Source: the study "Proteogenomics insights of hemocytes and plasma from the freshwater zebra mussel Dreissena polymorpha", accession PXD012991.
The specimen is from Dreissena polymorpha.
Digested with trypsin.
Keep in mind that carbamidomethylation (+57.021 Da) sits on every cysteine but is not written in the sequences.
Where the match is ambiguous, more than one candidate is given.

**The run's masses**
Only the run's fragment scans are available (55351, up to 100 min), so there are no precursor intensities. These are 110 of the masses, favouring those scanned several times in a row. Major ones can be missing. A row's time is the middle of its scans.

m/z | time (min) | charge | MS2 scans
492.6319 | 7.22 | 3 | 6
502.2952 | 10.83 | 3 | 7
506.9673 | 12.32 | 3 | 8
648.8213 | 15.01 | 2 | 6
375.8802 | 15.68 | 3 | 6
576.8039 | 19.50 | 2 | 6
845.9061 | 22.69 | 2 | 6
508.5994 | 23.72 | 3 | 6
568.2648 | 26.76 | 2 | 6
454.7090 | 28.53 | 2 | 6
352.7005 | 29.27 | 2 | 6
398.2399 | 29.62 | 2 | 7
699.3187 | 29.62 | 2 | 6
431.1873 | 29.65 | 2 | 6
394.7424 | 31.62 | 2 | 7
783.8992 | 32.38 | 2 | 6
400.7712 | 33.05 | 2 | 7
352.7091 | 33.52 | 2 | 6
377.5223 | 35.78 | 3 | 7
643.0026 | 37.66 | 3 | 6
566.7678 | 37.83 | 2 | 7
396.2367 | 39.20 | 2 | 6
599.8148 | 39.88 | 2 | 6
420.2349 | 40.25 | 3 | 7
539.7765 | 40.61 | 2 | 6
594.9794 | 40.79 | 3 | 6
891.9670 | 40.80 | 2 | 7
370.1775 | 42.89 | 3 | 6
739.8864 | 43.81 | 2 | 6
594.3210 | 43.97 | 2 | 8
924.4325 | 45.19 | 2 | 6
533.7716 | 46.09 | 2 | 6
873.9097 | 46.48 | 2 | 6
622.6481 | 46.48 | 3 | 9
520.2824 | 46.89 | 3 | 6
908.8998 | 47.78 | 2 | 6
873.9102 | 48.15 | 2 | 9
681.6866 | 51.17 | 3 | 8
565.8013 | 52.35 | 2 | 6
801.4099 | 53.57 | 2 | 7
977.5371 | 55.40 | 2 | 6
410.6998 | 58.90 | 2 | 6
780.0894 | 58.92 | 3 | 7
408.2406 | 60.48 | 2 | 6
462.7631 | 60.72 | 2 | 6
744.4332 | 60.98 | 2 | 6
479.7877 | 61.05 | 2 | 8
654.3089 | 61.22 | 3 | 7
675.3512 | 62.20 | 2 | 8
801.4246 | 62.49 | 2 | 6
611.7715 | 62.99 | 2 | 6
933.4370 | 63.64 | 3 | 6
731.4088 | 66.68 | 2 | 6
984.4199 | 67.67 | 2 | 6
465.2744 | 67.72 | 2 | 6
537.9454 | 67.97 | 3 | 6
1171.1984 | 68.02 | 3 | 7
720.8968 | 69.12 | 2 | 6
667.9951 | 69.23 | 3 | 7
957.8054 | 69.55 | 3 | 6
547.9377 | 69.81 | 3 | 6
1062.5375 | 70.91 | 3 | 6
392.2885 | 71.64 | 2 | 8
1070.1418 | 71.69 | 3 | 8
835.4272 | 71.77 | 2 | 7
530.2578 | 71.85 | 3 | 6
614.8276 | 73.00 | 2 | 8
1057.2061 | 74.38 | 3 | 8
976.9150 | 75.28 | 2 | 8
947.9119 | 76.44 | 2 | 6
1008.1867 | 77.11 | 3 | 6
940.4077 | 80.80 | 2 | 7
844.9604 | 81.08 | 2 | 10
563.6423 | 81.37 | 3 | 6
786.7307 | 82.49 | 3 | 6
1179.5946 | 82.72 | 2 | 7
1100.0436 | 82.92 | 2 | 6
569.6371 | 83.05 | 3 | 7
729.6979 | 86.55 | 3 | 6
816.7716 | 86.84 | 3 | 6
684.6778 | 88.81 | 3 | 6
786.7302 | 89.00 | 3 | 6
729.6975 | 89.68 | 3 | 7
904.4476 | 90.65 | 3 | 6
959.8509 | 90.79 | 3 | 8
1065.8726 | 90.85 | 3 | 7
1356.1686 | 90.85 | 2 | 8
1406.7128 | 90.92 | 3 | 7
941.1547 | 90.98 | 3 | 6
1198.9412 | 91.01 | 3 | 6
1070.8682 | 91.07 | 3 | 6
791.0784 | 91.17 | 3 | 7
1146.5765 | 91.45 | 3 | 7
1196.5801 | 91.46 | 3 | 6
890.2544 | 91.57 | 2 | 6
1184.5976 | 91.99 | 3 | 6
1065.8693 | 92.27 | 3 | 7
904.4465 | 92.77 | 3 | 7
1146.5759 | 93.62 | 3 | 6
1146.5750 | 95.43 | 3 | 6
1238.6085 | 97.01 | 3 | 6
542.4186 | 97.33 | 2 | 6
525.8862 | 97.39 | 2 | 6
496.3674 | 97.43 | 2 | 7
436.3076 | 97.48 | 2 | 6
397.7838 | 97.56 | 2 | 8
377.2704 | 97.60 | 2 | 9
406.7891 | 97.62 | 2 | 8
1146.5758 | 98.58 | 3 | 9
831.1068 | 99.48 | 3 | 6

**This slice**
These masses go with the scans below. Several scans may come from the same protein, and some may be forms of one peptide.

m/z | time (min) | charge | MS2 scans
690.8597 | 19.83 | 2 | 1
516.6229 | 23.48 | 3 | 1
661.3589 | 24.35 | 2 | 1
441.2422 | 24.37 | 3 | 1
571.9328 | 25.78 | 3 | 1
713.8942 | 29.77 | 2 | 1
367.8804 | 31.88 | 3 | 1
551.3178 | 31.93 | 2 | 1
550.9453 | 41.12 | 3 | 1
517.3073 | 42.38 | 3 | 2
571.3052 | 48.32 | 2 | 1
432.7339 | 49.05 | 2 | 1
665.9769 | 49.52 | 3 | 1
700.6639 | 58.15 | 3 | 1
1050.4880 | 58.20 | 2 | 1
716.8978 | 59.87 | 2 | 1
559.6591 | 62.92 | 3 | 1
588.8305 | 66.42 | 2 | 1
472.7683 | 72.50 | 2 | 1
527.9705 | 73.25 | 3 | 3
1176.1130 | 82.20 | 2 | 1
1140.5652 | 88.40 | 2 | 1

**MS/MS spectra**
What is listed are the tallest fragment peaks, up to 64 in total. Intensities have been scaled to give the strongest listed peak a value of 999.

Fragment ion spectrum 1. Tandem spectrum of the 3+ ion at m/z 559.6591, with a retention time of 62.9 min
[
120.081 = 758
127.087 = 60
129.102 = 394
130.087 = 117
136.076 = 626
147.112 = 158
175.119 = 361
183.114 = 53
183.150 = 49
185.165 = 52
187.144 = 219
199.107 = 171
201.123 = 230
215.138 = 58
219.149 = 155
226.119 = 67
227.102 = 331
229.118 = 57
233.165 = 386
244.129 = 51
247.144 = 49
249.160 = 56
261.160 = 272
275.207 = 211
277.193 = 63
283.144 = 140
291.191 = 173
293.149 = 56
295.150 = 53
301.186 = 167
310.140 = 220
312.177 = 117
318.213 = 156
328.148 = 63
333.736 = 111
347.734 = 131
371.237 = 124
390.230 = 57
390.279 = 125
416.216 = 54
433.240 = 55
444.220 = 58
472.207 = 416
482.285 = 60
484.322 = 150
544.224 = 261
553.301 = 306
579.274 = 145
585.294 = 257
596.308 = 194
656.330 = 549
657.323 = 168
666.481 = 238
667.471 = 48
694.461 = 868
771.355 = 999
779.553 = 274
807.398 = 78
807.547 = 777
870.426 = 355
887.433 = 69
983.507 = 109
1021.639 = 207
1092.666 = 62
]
Fragment annotation:
ion	m/z
y1 +R	175.119
y2 +H	312.177
y3 +C	472.207
y4 +I	585.294
y4(2+)	293.149
y5 +A	656.330
y6 +D	771.355
y7 +V	870.426
y8 +L	983.507
b2 +IT	215.138
b3 +R	371.237
b4 +L	484.322
b5(2+) +P	291.191
b6 +L	694.461
b6(2+)	347.734
b7 +L	807.547
b9 +VD	1021.639
b10 +A	1092.666
y2-NH3	295.150
a2	187.144
a7	779.553
Potential peptides:
1) ITRLPLLVDAICHR - near certain
Protein: Uncharacterized protein (DPMN_124367, A0A9D4GVG5)

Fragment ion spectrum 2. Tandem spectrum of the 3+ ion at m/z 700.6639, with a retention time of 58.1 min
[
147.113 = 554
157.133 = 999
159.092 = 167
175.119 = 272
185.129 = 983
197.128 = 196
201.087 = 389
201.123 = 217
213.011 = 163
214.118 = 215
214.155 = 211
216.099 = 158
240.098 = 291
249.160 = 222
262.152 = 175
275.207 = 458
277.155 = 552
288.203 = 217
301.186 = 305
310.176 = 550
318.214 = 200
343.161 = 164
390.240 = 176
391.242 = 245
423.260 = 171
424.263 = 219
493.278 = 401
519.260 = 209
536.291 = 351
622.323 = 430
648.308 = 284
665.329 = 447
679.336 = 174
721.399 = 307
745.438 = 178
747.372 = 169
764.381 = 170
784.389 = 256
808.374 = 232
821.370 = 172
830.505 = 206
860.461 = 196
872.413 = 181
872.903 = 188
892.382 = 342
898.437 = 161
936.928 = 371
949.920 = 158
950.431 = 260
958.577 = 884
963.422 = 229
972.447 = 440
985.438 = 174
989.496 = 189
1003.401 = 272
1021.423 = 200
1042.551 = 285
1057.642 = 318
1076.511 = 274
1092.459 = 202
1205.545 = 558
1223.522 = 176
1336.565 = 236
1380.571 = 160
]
Fragment annotation: -
Potential peptides: unknown

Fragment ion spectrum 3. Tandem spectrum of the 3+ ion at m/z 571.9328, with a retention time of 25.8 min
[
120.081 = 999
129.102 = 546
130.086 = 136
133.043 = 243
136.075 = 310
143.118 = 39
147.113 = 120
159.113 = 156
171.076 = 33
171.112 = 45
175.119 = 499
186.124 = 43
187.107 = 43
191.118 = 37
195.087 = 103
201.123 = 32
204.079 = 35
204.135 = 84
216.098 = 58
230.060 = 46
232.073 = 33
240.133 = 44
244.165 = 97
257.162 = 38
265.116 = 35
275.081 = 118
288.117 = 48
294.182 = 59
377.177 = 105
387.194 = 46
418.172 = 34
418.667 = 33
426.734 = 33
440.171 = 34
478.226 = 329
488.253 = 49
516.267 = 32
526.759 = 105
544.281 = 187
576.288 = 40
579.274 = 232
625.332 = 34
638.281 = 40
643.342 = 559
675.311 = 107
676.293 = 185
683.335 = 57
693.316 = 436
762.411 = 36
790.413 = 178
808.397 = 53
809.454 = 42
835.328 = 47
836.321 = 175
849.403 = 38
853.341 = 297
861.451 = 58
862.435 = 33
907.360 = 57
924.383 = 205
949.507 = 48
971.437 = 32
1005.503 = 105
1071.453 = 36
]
Fragment annotation:
ion	m/z
y1 +R	175.119
y3 +SD	377.177
y4 +T	478.226
y5 +T	579.274
y6 +N	693.316
y7 +C	853.341
y8 +A	924.383
y9 +F	1071.453
b2 +KQ	257.162
b6	643.342
b7 +F	790.413
b8 +A	861.451
y6-H2O	675.311
y6-NH3	676.293
y7-H2O	835.328
y7-NH3	836.321
y7-H2O(2+)	418.172
y7-NH3(2+)	418.667
y8-NH3	907.360
b2-NH3	240.133
b2-H2O(2+)	120.081
b6-H2O	625.332
b7-NH3(2+)	387.194
a7	762.411
int AV-CO	143.118
int AV	171.112
int AC-CO	204.079
int QS	216.098
int AC	232.073
int CN	275.081
int SEA	288.117
C(cam) immonium	133.043
Potential peptides:
1) KQSEAVFACNTTSDR - near certain
Protein: Uncharacterized protein (DPMN_124367, A0A9D4GVG5)

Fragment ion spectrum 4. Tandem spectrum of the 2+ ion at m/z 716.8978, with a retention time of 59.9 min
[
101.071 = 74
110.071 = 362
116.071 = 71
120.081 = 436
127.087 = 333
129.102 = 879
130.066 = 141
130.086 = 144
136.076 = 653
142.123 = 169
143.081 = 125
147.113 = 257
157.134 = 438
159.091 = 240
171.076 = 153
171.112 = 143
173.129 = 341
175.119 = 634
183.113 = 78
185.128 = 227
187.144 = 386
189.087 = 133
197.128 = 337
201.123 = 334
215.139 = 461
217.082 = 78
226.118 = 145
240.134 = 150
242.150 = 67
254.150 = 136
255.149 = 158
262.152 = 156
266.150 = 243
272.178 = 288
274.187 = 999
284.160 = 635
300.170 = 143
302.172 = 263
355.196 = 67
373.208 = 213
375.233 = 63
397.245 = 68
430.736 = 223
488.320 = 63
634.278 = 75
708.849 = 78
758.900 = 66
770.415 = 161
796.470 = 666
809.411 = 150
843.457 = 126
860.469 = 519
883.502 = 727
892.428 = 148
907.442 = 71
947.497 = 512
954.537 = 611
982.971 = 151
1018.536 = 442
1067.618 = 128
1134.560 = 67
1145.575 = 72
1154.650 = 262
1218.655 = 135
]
Fragment annotation:
ion	m/z
y1 +R	175.119
y2 +S	262.152
y3 +L	375.233
y4 +I	488.320
y7 +PQM[+15.9949]	860.469
y7(2+)	430.736
y8 +S	947.497
y9 +A	1018.536
y11 +SL	1218.655
b2 +IT	215.139
b3 +S	302.172
y6-H2O(2+)	373.208
y7-CH4SO	796.470
y8-CH4SO	883.502
y9-CH4SO	954.537
y10-CH4SO	1067.618
y11-CH4SO	1154.650
b2-H2O	197.128
b3-H2O	284.160
b4-H2O	397.245
a2	187.144
Q immonium	101.071
Potential peptides:
1) ITSLASPQM[+15.9949]ILSR - near certain
Protein: Pyruvate carboxyltransferase domain-containing protein (DPMN_042806, A0A9D4CZA3)

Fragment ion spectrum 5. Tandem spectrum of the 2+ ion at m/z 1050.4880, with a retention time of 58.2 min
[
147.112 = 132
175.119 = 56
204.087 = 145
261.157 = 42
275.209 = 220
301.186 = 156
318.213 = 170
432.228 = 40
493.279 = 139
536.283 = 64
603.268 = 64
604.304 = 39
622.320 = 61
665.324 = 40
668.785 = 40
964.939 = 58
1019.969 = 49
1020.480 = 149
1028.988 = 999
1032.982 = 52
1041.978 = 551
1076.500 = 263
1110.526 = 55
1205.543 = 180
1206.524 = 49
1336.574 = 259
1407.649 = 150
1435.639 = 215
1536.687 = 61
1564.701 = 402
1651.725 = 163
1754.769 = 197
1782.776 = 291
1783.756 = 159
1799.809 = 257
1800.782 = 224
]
Fragment annotation:
ion	m/z
y1 +K	147.112
y2 +K[+43.0058]	318.213
y4 +SM	536.283
y5 +E	665.324
b9	1076.500
b10 +E	1205.543
b10(2+)	603.268
b11 +M	1336.574
b11(2+)	668.785
b12 +V	1435.639
b13 +E	1564.701
b14 +S	1651.725
b15 +M	1782.776
y2-NH3	301.186
y3-NH3	432.228
a12	1407.649
a13	1536.687
a15	1754.769
parent-NH3(2+)	1041.978
Potential peptides:
1) LAEQAERYDEMVESMK[+43.0058]K - very likely
Protein: 14-3-3 protein epsilon (DPMN_015430, A0A9D4NB14)

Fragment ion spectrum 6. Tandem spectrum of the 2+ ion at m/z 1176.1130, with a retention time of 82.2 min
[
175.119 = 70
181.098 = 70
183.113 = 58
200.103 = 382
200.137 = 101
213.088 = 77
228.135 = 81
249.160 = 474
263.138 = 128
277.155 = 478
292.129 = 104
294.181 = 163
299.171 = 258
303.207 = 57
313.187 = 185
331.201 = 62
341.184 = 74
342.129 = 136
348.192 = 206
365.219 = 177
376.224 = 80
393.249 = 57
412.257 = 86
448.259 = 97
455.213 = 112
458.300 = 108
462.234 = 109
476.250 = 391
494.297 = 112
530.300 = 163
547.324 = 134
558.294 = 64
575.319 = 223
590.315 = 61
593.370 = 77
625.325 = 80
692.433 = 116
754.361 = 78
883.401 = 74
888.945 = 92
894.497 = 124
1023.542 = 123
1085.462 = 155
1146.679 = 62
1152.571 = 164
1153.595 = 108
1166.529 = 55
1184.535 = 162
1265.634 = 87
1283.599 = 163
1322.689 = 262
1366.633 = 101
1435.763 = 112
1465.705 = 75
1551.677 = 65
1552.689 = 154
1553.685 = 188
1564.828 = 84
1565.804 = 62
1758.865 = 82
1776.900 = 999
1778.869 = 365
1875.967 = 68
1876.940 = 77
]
Fragment annotation:
ion	m/z
y2 +FK	294.181
y3 +V	393.249
y4 +T	494.297
y5 +V	593.370
y6 +V	692.433
y8 +SD	894.497
y9 +E	1023.542
y10 +E	1152.571
y12 +GL	1322.689
y13 +L	1435.763
y14 +E	1564.828
y16 +PD	1776.900
y16(2+)	888.945
y17 +V	1875.967
b2 +YI	277.155
b3 +A	348.192
b4 +Q	476.250
b5 +V	575.319
b16	1758.865
y3-NH3	376.224
b5-NH3	558.294
a2	249.160
a4	448.259
a5	547.324
int AQ	200.103
int PD	213.088
int QV	228.135
int AQV	299.171
int IAQ	313.187
int PDE	342.129
int IAQV	412.257
int PDEL	455.213
Potential peptides:
1) YIAQVPDELGLEESDVVTVFK - very likely
Protein: Uncharacterized protein (DPMN_124367, A0A9D4GVG5)

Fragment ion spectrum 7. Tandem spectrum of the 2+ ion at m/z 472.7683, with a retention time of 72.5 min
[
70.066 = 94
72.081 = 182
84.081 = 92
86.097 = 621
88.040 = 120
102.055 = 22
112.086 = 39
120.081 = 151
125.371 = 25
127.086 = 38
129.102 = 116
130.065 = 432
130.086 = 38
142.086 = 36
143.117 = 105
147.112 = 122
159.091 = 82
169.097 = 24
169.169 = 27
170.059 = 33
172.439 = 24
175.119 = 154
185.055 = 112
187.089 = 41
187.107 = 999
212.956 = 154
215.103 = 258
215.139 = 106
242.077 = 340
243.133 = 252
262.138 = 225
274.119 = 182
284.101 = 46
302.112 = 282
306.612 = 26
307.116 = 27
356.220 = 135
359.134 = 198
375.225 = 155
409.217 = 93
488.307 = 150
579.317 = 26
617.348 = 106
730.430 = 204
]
Fragment annotation:
ion	m/z
y1 +K	147.112
y2 +D	262.138
y3 +L	375.225
y4 +I	488.307
y5 +E	617.348
y6 +L	730.430
b2 +DV	215.103
y1-H2O	129.102
y1-NH3	130.086
a1	88.040
a2	187.107
int LE-CO	215.139
int LE	243.133
int LEI	356.220
V immonium	72.081
K-NH3 immonium	84.081
L/I immonium	86.097
E immonium	102.055
Potential peptides:
1) DVLEILDK - near certain
Protein: 14-3-3 protein epsilon (DPMN_015430, A0A9D4NB14)

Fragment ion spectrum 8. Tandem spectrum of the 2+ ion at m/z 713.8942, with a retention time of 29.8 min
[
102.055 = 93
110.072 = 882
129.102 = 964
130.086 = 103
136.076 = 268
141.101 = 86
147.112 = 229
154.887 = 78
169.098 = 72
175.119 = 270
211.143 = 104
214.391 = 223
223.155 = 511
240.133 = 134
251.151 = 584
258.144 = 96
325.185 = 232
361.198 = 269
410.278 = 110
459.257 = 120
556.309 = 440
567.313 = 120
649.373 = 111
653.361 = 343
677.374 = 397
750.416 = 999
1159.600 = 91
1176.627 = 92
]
Fragment annotation:
ion	m/z
y1 +K	147.112
y5	459.257
y6 +P	556.309
y7 +P	653.361
y8 +P	750.416
b2 +HL	251.151
b6	677.374
y1-H2O	129.102
y1-NH3	130.086
b3-H2O	361.198
a2	223.155
int LP	211.143
H immonium	110.072
Potential peptides:
1) HLQGQLPPPPGSAK - very likely
Protein: RalBP1-associated Eps domain-containing protein 1 (DPMN_049939, A0A9D4CF77)

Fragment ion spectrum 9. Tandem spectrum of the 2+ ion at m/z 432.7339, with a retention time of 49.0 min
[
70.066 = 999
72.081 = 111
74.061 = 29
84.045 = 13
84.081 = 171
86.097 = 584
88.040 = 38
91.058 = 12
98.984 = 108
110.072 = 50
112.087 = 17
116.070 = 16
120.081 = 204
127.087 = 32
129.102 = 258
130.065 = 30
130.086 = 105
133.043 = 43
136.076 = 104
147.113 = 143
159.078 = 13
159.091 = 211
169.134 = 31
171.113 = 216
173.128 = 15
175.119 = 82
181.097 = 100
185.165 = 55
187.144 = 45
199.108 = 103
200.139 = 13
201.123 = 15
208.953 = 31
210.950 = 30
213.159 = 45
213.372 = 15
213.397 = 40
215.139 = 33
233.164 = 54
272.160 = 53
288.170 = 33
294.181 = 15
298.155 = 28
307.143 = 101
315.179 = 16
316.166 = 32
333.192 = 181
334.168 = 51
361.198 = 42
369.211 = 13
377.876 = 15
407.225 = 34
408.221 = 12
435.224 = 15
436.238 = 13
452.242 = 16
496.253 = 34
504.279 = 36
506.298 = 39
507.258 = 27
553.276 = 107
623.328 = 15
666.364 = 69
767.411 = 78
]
Fragment annotation:
ion	m/z
y1 +K	147.113
y2 +W	333.192
y3 +Y	496.253
y4 +G	553.276
y5 +L	666.364
y6 +T	767.411
b2 +PT	199.108
b4 +LG	369.211
y1-H2O	129.102
y1-NH3	130.086
y2-H2O	315.179
y2-NH3	316.166
b2-H2O	181.097
b3-H2O	294.181
a2	171.113
int TL-CO	187.144
int TL	215.139
int TLG	272.160
int TLGY	435.224
P immonium	70.066
T immonium	74.061
K-NH3 immonium	84.081
L/I immonium	86.097
Y immonium	136.076
W immonium	159.091
Potential peptides:
1) PTLGYWK - near certain
Protein: glutathione transferase (DPMN_000405, A0A9D4MI64)

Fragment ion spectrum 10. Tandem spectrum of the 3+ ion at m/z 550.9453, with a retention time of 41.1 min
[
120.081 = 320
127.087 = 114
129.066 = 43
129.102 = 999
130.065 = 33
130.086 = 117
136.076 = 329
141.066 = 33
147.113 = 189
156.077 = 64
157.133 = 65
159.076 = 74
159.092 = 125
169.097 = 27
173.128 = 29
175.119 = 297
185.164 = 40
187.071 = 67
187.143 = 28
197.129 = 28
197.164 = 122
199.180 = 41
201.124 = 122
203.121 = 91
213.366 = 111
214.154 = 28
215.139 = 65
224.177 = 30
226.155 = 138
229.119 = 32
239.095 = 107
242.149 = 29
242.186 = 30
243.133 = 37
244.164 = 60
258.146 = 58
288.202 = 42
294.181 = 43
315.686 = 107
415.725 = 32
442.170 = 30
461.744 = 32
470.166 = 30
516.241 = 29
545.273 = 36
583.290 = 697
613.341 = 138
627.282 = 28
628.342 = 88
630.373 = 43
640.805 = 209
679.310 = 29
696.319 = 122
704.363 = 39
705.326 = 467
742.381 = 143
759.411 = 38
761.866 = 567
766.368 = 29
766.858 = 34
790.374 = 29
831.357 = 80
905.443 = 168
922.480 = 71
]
Fragment annotation:
ion	m/z
y1 +R	175.119
y2 +L	288.202
y5 +GER	630.373
y5(2+)	315.686
y6 +E	759.411
y7 +Y	922.480
y7(2+)	461.744
y9(2+) +GW	583.290
y10(2+) +D	640.805
y11(2+) +E	705.326
y12(2+) +L	761.866
b2 +KL	242.186
y5-NH3	613.341
y6-NH3	742.381
y7-NH3	905.443
y11-H2O(2+)	696.319
b2-H2O	224.177
parent-NH3(3+)	545.273
int EG-CO	159.076
int EG	187.071
int LE-CO	215.139
int LE	243.133
Y immonium	136.076
W immonium	159.092
Potential peptides:
1) KLEDGWYEGERLR - near certain
Protein: Uncharacterized protein (DPMN_124367, A0A9D4GVG5)

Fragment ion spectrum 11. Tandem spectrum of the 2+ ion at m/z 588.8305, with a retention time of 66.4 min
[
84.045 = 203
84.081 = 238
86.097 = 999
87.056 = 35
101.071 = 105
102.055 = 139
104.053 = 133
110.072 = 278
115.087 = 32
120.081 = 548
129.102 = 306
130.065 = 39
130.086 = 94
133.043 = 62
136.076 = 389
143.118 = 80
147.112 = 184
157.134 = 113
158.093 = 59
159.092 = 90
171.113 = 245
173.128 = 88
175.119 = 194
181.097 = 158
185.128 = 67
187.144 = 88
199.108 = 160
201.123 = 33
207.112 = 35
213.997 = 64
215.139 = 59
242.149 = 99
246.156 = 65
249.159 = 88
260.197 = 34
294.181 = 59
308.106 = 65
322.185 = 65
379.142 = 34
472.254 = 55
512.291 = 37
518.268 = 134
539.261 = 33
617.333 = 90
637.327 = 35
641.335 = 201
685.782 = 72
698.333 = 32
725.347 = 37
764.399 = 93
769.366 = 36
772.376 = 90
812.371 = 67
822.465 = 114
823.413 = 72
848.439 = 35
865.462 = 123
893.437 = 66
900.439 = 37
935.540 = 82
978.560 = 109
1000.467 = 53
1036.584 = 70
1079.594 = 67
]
Relative to scan 9, the neutral mass is about 312.19 Da heavier. The peaks in common include scan 9's b2. Moved by the same mass: that scan's y4 to 865.462 (y6 here), y5 to 978.560 (y7 here), y6 to 1079.594 (y8 here).
Fragment annotation:
ion	m/z
y1 +R	175.119
y6	865.462
y7 +L	978.560
y8 +T	1079.594
b2 +PT	199.108
y1-NH3	158.093
y6-NH3	848.439
b2-H2O	181.097
b3-H2O	294.181
a2	171.113
L/I immonium	86.097
Y immonium	136.076
W immonium	159.092
Potential peptides:
1) PTLGYWK[+43.0058]IR - very likely
Protein: glutathione transferase (DPMN_000405, A0A9D4MI64)

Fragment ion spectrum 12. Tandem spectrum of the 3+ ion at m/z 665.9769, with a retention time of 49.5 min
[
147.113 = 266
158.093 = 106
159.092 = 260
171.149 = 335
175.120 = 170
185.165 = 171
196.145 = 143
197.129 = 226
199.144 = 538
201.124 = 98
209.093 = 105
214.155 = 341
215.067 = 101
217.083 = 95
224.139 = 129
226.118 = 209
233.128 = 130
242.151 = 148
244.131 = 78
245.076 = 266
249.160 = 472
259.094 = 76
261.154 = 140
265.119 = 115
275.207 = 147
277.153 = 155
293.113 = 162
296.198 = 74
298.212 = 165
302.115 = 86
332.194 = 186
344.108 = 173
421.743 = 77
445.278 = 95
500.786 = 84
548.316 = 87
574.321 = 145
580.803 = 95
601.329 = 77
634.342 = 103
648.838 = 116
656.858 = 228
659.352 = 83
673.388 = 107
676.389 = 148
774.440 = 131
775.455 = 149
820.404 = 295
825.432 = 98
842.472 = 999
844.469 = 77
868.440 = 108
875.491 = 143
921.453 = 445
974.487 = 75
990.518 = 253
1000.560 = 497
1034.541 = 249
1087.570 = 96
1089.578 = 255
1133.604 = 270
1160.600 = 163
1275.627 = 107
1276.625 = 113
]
Fragment annotation:
ion	m/z
y1 +K	147.113
y2 +K	275.207
y4 +CI	548.316
y5 +Q	676.389
y6 +V	775.455
y8 +PQ	1000.560
y8(2+)	500.786
y9 +C	1160.600
y9(2+)	580.803
y10 +D	1275.627
b2 +IY	277.153
y5-NH3	659.352
a2	249.160
W immonium	159.092
y10 iso1	1276.625
Potential peptides:
1) IYEEWDCPQVQCIKK - very likely
Protein: Uncharacterized protein (DPMN_124367, A0A9D4GVG5)

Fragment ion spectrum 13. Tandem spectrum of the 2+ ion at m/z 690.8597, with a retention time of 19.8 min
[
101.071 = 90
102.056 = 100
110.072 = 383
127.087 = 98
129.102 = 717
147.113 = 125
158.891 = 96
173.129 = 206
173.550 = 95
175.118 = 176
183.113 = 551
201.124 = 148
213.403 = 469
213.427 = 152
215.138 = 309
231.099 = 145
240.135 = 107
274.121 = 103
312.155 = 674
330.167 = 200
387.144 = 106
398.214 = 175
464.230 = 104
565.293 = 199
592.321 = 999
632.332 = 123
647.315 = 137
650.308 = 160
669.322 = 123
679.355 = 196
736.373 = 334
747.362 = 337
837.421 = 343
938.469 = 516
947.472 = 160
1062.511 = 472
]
Fragment annotation:
ion	m/z
y1 +K	147.113
y3 +HN	398.214
y5 +PP	592.321
y6 +S	679.355
y7 +G	736.373
y8 +T	837.421
y9 +T	938.469
b2 +VT	201.124
b3 +E	330.167
y1-H2O	129.102
b2-H2O	183.113
b3-H2O	312.155
a2	173.129
int IT	215.138
int TE	231.099
E immonium	102.056
H immonium	110.072
Potential peptides:
1) VTEITTGSPPHNK - near certain
Protein: Pyruvate carboxyltransferase domain-containing protein (DPMN_042806, A0A9D4CZA3)

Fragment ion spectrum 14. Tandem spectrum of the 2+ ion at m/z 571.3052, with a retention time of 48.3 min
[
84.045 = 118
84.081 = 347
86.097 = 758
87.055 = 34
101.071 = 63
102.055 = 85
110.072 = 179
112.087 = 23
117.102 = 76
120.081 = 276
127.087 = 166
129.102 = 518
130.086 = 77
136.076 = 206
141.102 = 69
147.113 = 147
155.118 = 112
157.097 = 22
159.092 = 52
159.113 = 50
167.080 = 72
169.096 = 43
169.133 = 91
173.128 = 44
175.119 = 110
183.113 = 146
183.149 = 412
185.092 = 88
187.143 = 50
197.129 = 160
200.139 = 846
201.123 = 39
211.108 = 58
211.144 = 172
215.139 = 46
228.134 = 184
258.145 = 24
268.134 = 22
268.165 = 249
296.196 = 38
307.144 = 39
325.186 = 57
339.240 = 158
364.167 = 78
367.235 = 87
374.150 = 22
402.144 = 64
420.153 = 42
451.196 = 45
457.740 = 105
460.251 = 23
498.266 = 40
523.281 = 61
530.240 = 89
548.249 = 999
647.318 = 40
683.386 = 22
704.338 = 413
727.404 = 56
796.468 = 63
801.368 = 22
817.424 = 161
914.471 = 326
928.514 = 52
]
Fragment annotation:
ion	m/z
y1 +K	147.113
y2 +C	307.144
y3 +G	364.167
y4 +S	451.196
y5 +P	548.249
y6 +V	647.318
y7 +G	704.338
y8 +L	817.424
y9 +P	914.471
y9(2+)	457.740
b2 +NL	228.134
b3 +P	325.186
y1-H2O	129.102
y1-NH3	130.086
y5-H2O	530.240
b2-NH3	211.108
a1	87.055
a2	200.139
int GV	157.097
int PS-H2O	167.080
int VP-CO	169.133
int LP-CO	183.149
int PS	185.092
int VP	197.129
int LP	211.144
int PLG	268.165
int PLGV	367.235
int PSGC	402.144
K-NH3 immonium	84.081
L/I immonium	86.097
Potential peptides:
1) NLPLGVPSGCK - near certain
Protein: Uncharacterized protein (DPMN_124367, A0A9D4GVG5)

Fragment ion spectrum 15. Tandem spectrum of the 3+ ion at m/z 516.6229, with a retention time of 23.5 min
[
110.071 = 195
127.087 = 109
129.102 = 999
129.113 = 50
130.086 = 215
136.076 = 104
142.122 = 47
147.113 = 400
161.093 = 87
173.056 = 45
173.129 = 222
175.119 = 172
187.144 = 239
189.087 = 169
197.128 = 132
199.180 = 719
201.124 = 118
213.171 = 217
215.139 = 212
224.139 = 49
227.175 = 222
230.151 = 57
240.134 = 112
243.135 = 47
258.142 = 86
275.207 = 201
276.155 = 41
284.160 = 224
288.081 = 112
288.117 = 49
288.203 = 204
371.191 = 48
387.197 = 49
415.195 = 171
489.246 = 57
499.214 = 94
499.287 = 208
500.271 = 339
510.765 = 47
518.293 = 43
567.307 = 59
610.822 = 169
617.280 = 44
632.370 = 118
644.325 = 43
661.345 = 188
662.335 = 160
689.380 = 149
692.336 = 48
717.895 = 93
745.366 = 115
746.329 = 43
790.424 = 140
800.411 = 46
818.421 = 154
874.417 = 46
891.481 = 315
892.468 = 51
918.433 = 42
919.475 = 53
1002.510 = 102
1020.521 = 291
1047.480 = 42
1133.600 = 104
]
Fragment annotation:
ion	m/z
y1 +K	147.113
y2 +K	275.207
y5 +EEE	662.335
y6 +K	790.424
y7 +T	891.481
y8 +E	1020.521
y8(2+)	510.765
y9 +I	1133.600
y9(2+)	567.307
y10(2+) +S	610.822
y11(2+) +T	661.345
y12(2+) +L	717.895
b2 +IL	227.175
y1-H2O	129.102
y1-NH3	130.086
y4-H2O(2+)	258.142
y5-H2O	644.325
y8-H2O	1002.510
b9-H2O(2+)	499.287
a2	199.180
Potential peptides:
1) ILTSIETKEEEKK - near certain
Protein: 14-3-3 protein epsilon (DPMN_015430, A0A9D4NB14)

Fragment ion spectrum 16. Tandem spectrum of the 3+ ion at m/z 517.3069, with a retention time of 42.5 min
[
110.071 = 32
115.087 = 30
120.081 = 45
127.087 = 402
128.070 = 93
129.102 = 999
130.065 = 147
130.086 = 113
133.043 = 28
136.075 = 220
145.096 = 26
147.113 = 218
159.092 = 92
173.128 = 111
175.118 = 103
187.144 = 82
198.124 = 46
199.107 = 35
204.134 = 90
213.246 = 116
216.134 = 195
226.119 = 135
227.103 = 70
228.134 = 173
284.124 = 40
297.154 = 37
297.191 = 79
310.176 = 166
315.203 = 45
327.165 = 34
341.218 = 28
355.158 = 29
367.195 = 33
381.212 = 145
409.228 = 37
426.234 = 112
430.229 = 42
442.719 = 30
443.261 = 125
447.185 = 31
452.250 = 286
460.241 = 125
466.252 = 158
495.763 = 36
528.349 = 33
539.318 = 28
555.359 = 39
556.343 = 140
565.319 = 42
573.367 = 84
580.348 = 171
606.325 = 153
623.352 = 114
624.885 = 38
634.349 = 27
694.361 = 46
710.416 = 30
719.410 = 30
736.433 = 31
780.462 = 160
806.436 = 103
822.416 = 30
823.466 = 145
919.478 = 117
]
Fragment annotation: -
Potential peptides: none found

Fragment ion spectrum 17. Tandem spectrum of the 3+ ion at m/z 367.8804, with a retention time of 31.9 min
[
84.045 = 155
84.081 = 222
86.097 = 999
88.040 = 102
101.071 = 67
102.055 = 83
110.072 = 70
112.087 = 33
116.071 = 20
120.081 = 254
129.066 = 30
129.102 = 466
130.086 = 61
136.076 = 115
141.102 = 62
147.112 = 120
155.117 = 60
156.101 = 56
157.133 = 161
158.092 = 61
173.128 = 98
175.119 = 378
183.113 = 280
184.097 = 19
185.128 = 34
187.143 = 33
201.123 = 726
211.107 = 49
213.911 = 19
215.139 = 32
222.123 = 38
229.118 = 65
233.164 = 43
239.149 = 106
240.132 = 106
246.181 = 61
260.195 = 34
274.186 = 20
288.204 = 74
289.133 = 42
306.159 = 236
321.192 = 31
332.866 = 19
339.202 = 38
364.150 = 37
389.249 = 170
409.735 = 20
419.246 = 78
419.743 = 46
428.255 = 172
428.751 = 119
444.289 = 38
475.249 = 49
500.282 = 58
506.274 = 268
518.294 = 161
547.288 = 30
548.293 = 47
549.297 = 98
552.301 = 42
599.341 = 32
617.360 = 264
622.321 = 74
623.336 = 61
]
Fragment annotation:
ion	m/z
y1 +R	175.119
y2 +I	288.204
y3 +T	389.249
y4 +E	518.294
y5 +V	617.360
b2 +DL	229.118
y1-NH3	158.092
y4-H2O	500.282
y7-H2O(2+)	428.255
y7-NH3(2+)	428.751
b2-H2O	211.107
a1	88.040
a2	201.123
int TI-CO	187.143
int TI	215.139
E-H2O immonium	84.045
K-NH3 immonium	84.081
L/I immonium	86.097
Q immonium	101.071
E immonium	102.055
R-NH3 immonium	112.087
Potential peptides:
1) DLQKVETIR - near certain
Protein: 14-3-3 protein epsilon (DPMN_015430, A0A9D4NB14)

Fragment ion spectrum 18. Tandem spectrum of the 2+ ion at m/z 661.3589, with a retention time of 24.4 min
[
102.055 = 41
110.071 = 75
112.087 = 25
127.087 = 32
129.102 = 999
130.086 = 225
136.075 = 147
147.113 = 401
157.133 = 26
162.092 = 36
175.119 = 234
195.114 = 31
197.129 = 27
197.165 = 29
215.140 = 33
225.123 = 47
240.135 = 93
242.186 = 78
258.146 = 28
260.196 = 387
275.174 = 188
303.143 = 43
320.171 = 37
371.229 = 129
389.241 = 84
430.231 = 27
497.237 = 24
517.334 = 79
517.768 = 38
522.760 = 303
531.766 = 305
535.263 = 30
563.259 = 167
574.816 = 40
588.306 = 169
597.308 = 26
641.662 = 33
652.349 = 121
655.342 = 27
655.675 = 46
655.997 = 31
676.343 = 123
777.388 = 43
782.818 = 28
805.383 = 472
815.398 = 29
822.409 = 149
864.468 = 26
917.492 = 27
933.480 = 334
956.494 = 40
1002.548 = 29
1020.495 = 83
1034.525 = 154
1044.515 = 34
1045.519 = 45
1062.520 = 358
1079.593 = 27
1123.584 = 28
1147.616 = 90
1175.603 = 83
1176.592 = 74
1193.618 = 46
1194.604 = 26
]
Fragment annotation:
ion	m/z
y1 +K	147.113
y2 +L	260.196
y3 +E	389.241
y4 +K	517.334
y8	1002.548
b2 +YR	320.171
b4 +NE	563.259
b5 +I	676.343
b6 +E	805.383
b7 +K	933.480
b8 +E	1062.520
b8(2+)	531.766
b9 +L	1175.603
b9(2+)	588.306
y1-H2O	129.102
y1-NH3	130.086
y2-H2O	242.186
y3-H2O	371.229
b2-NH3	303.143
b8-H2O	1044.515
b8-H2O(2+)	522.760
a4	535.263
a6	777.388
a8	1034.525
a9	1147.616
parent-H2O(2+)	652.349
int EK-H2O	240.135
int EK	258.146
E immonium	102.055
R-NH3 immonium	112.087
Y immonium	136.075
Potential peptides:
1) YRNEIEKELK - near certain
Protein: 14-3-3 protein epsilon (DPMN_015430, A0A9D4NB14)

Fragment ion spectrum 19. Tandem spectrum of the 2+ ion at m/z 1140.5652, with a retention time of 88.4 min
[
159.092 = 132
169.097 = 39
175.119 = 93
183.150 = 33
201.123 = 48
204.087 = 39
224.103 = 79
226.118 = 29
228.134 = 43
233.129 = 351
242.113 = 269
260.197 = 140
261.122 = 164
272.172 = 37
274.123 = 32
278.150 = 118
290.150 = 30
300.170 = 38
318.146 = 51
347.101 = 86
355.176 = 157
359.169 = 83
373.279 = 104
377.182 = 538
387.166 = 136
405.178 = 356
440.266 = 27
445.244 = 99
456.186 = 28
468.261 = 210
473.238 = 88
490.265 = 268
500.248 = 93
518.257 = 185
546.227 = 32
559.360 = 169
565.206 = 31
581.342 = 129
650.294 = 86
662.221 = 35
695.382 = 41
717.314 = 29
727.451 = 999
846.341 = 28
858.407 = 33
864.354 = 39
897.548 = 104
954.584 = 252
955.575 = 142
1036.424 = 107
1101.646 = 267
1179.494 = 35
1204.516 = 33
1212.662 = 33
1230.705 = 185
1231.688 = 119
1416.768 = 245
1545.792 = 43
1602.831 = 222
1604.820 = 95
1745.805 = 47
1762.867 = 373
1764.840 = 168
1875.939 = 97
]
Fragment annotation:
ion	m/z
y2 +LK	260.197
y3 +L	373.279
y4 +W	559.360
y6 +PA	727.451
y8 +GL	897.548
y9 +G	954.584
y10 +F	1101.646
y11 +E	1230.705
y12 +W	1416.768
y13 +E	1545.792
y14 +G	1602.831
y15 +C	1762.867
y16 +I	1875.939
b3 +SGP	242.113
b4 +Y	405.178
b5 +I	518.257
b8 +CGE	864.354
b10 +WE	1179.494
y11-H2O	1212.662
y15-NH3	1745.805
b3-H2O	224.103
b4-H2O	387.166
b5-H2O	500.248
b7-H2O	717.314
b8-H2O	846.341
a4	377.182
a5	490.265
int PA	169.097
int GGL	228.134
int PY-CO	233.129
int PY	261.122
int IC	274.123
int WL	300.170
int GPY	318.146
int CGE	347.101
int PAW	355.176
int LPAW	468.261
int PAWLL	581.342
W immonium	159.092
Potential peptides:
1) SGPYICGEWEFGGLPAWLLK - near certain
Protein: Beta-galactosidase (DPMN_117301, A0A9D4KPL6)

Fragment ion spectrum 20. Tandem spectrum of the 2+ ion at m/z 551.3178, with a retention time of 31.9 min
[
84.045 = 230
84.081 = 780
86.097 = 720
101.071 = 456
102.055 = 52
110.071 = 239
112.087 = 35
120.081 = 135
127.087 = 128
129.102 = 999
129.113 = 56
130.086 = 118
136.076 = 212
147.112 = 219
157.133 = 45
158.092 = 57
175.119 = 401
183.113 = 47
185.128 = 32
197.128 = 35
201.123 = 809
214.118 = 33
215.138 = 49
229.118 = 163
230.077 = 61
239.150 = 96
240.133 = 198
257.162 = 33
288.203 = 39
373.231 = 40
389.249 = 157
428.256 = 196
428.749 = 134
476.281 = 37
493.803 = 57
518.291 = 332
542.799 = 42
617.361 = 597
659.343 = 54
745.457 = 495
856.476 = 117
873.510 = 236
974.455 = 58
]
Same neutral mass as scan 17, in a different charge state and at about the same time. Recurring here: scan 17's b2, y1, y2, y3, y4 and y5.
Fragment annotation:
ion	m/z
y1 +R	175.119
y2 +I	288.203
y3 +T	389.249
y4 +E	518.291
y5 +V	617.361
y6 +K	745.457
y6(2+)	373.231
y7 +Q	873.510
y8(2+) +L	493.803
b2 +DL	229.118
y1-NH3	158.092
y7-H2O(2+)	428.256
y7-NH3(2+)	428.749
a2	201.123
parent-NH3(2+)	542.799
int TI-H2O	197.128
int TI	215.138
int QK	257.162
E-H2O immonium	84.045
K-NH3 immonium	84.081
L/I immonium	86.097
Q immonium	101.071
E immonium	102.055
R-NH3 immonium	112.087
R immonium	129.113
Potential peptides:
1) DLQKVETIR - near certain
Protein: 14-3-3 protein epsilon (DPMN_015430, A0A9D4NB14)

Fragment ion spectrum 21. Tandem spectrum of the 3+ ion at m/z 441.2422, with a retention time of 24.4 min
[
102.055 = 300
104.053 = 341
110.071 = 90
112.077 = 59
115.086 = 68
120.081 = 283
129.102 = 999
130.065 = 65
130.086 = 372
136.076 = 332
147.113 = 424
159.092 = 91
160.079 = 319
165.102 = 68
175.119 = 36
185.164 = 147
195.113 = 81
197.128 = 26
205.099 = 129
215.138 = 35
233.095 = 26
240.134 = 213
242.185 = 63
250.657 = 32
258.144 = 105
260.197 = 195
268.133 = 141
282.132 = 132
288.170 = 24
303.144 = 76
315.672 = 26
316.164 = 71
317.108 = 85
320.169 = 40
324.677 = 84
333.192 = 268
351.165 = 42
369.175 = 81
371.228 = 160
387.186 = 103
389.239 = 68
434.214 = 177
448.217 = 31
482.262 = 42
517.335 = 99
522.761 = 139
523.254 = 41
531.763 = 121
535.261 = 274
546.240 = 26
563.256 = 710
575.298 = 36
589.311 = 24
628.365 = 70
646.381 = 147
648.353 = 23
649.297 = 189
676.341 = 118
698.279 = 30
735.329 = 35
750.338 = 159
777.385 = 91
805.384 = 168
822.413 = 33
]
Same neutral mass as scan 18, at another charge and at about the same time. The peaks in common include that scan's b4, b5, b6, b8(2+), y1, y2, y3 and y4.
Fragment annotation:
ion	m/z
y1 +K	147.113
y2 +L	260.197
y3 +E	389.239
y4 +K	517.335
y5 +E	646.381
b2 +YR	320.169
b3 +N	434.214
b4 +E	563.256
b4(2+)	282.132
b5 +I	676.341
b6 +E	805.384
b8(2+) +KE	531.763
y1-H2O	129.102
y1-NH3	130.086
y2-H2O	242.185
y3-H2O	371.228
y4-NH3(2+)	250.657
y5-H2O	628.365
b2-NH3	303.144
b8-H2O(2+)	522.761
b8-NH3(2+)	523.254
a4	535.261
a6	777.385
int EK-H2O	240.134
int EK	258.144
int EKE-H2O	369.175
int EKE	387.186
E immonium	102.055
Y immonium	136.076
Potential peptides:
1) YRNEIEKELK - near certain
Protein: 14-3-3 protein epsilon (DPMN_015430, A0A9D4NB14)

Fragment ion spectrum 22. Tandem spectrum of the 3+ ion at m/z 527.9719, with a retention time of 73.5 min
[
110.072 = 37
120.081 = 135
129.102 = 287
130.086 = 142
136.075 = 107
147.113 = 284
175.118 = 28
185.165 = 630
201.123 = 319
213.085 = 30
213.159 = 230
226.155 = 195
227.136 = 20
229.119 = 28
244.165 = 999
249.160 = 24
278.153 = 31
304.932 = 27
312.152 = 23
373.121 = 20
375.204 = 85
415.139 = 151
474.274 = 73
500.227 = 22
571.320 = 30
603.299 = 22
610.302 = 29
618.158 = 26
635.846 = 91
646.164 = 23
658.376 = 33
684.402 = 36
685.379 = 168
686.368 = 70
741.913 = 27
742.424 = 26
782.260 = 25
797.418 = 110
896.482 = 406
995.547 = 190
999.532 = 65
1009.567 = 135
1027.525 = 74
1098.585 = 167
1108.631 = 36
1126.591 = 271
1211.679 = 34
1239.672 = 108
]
Fragment annotation:
ion	m/z
y1 +K	147.113
y2 +P	244.165
y3 +M	375.204
y4 +V	474.274
y11(2+)	635.846
y12(2+) +V	685.379
y13(2+) +L	741.913
b2 +VL	213.159
b10	1108.631
y1-H2O	129.102
y1-NH3	130.086
y2-H2O	226.155
y2-NH3	227.136
a2	185.165
int SL	201.123
int PD	213.085
int DL	229.119
int PDV	312.152
Potential peptides:
1) VLVSLRDLPDVMPK - near certain
Protein: Pyruvate carboxyltransferase domain-containing protein (DPMN_042806, A0A9D4CZA3)

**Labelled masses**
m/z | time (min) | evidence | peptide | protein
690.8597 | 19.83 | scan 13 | VTEITTGSPPHNK | Pyruvate carboxyltransferase domain-containing protein (A0A9D4CZA3)
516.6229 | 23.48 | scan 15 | ILTSIETKEEEKK | 14-3-3 protein epsilon (A0A9D4NB14)
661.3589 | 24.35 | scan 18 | YRNEIEKELK | 14-3-3 protein epsilon (A0A9D4NB14)
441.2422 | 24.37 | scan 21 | YRNEIEKELK | 14-3-3 protein epsilon (A0A9D4NB14)
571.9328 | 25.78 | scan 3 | KQSEAVFACNTTSDR | Uncharacterized protein (A0A9D4GVG5)
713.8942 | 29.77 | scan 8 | HLQGQLPPPPGSAK | RalBP1-associated Eps domain-containing protein 1 (A0A9D4CF77)
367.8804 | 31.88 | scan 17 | DLQKVETIR | 14-3-3 protein epsilon (A0A9D4NB14)
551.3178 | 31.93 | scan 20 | DLQKVETIR | 14-3-3 protein epsilon (A0A9D4NB14)
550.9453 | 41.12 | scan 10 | KLEDGWYEGERLR | Uncharacterized protein (A0A9D4GVG5)
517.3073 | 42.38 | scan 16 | not assigned | -
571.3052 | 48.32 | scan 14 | NLPLGVPSGCK | Uncharacterized protein (A0A9D4GVG5)
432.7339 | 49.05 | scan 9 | PTLGYWK | glutathione transferase (A0A9D4MI64)
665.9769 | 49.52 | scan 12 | IYEEWDCPQVQCIKK | Uncharacterized protein (A0A9D4GVG5)
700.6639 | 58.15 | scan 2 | not assigned | -
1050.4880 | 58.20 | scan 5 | LAEQAERYDEMVESMK[+43.0058]K | 14-3-3 protein epsilon (A0A9D4NB14)
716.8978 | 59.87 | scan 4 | ITSLASPQM[+15.9949]ILSR | Pyruvate carboxyltransferase domain-containing protein (A0A9D4CZA3)
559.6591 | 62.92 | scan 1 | ITRLPLLVDAICHR | Uncharacterized protein (A0A9D4GVG5)
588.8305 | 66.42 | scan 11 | PTLGYWK[+43.0058]IR | glutathione transferase (A0A9D4MI64)
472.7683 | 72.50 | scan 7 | DVLEILDK | 14-3-3 protein epsilon (A0A9D4NB14)
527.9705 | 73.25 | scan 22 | VLVSLRDLPDVMPK | Pyruvate carboxyltransferase domain-containing protein (A0A9D4CZA3)
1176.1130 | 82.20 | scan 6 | YIAQVPDELGLEESDVVTVFK | Uncharacterized protein (A0A9D4GVG5)
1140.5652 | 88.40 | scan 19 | SGPYICGEWEFGGLPAWLLK | Beta-galactosidase (A0A9D4KPL6)

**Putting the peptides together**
- Scans 1, 3, 6, 10, 12 and 14: 6 peptides of Uncharacterized protein (DPMN_124367, A0A9D4GVG5). These scans cover residues 294-307, 447-457, 471-485 and 503-551 of its 589 residues.
- Scans 4, 13 and 22: 3 peptides of Pyruvate carboxyltransferase domain-containing protein (DPMN_042806, A0A9D4CZA3). These scans cover residues 176-189, 317-329 and 363-375 of its 438 residues.
- Scans 5, 7, 15, 17, 18, 20 and 21: 5 peptides of 14-3-3 protein epsilon (DPMN_015430, A0A9D4NB14). These scans cover residues 13-29, 62-83, 85-94 and 99-106 of its 233 residues.
- Scans 9 and 11: 2 peptides of glutathione transferase (DPMN_000405, A0A9D4MI64). These scans cover residues 2-10 of its 217 residues.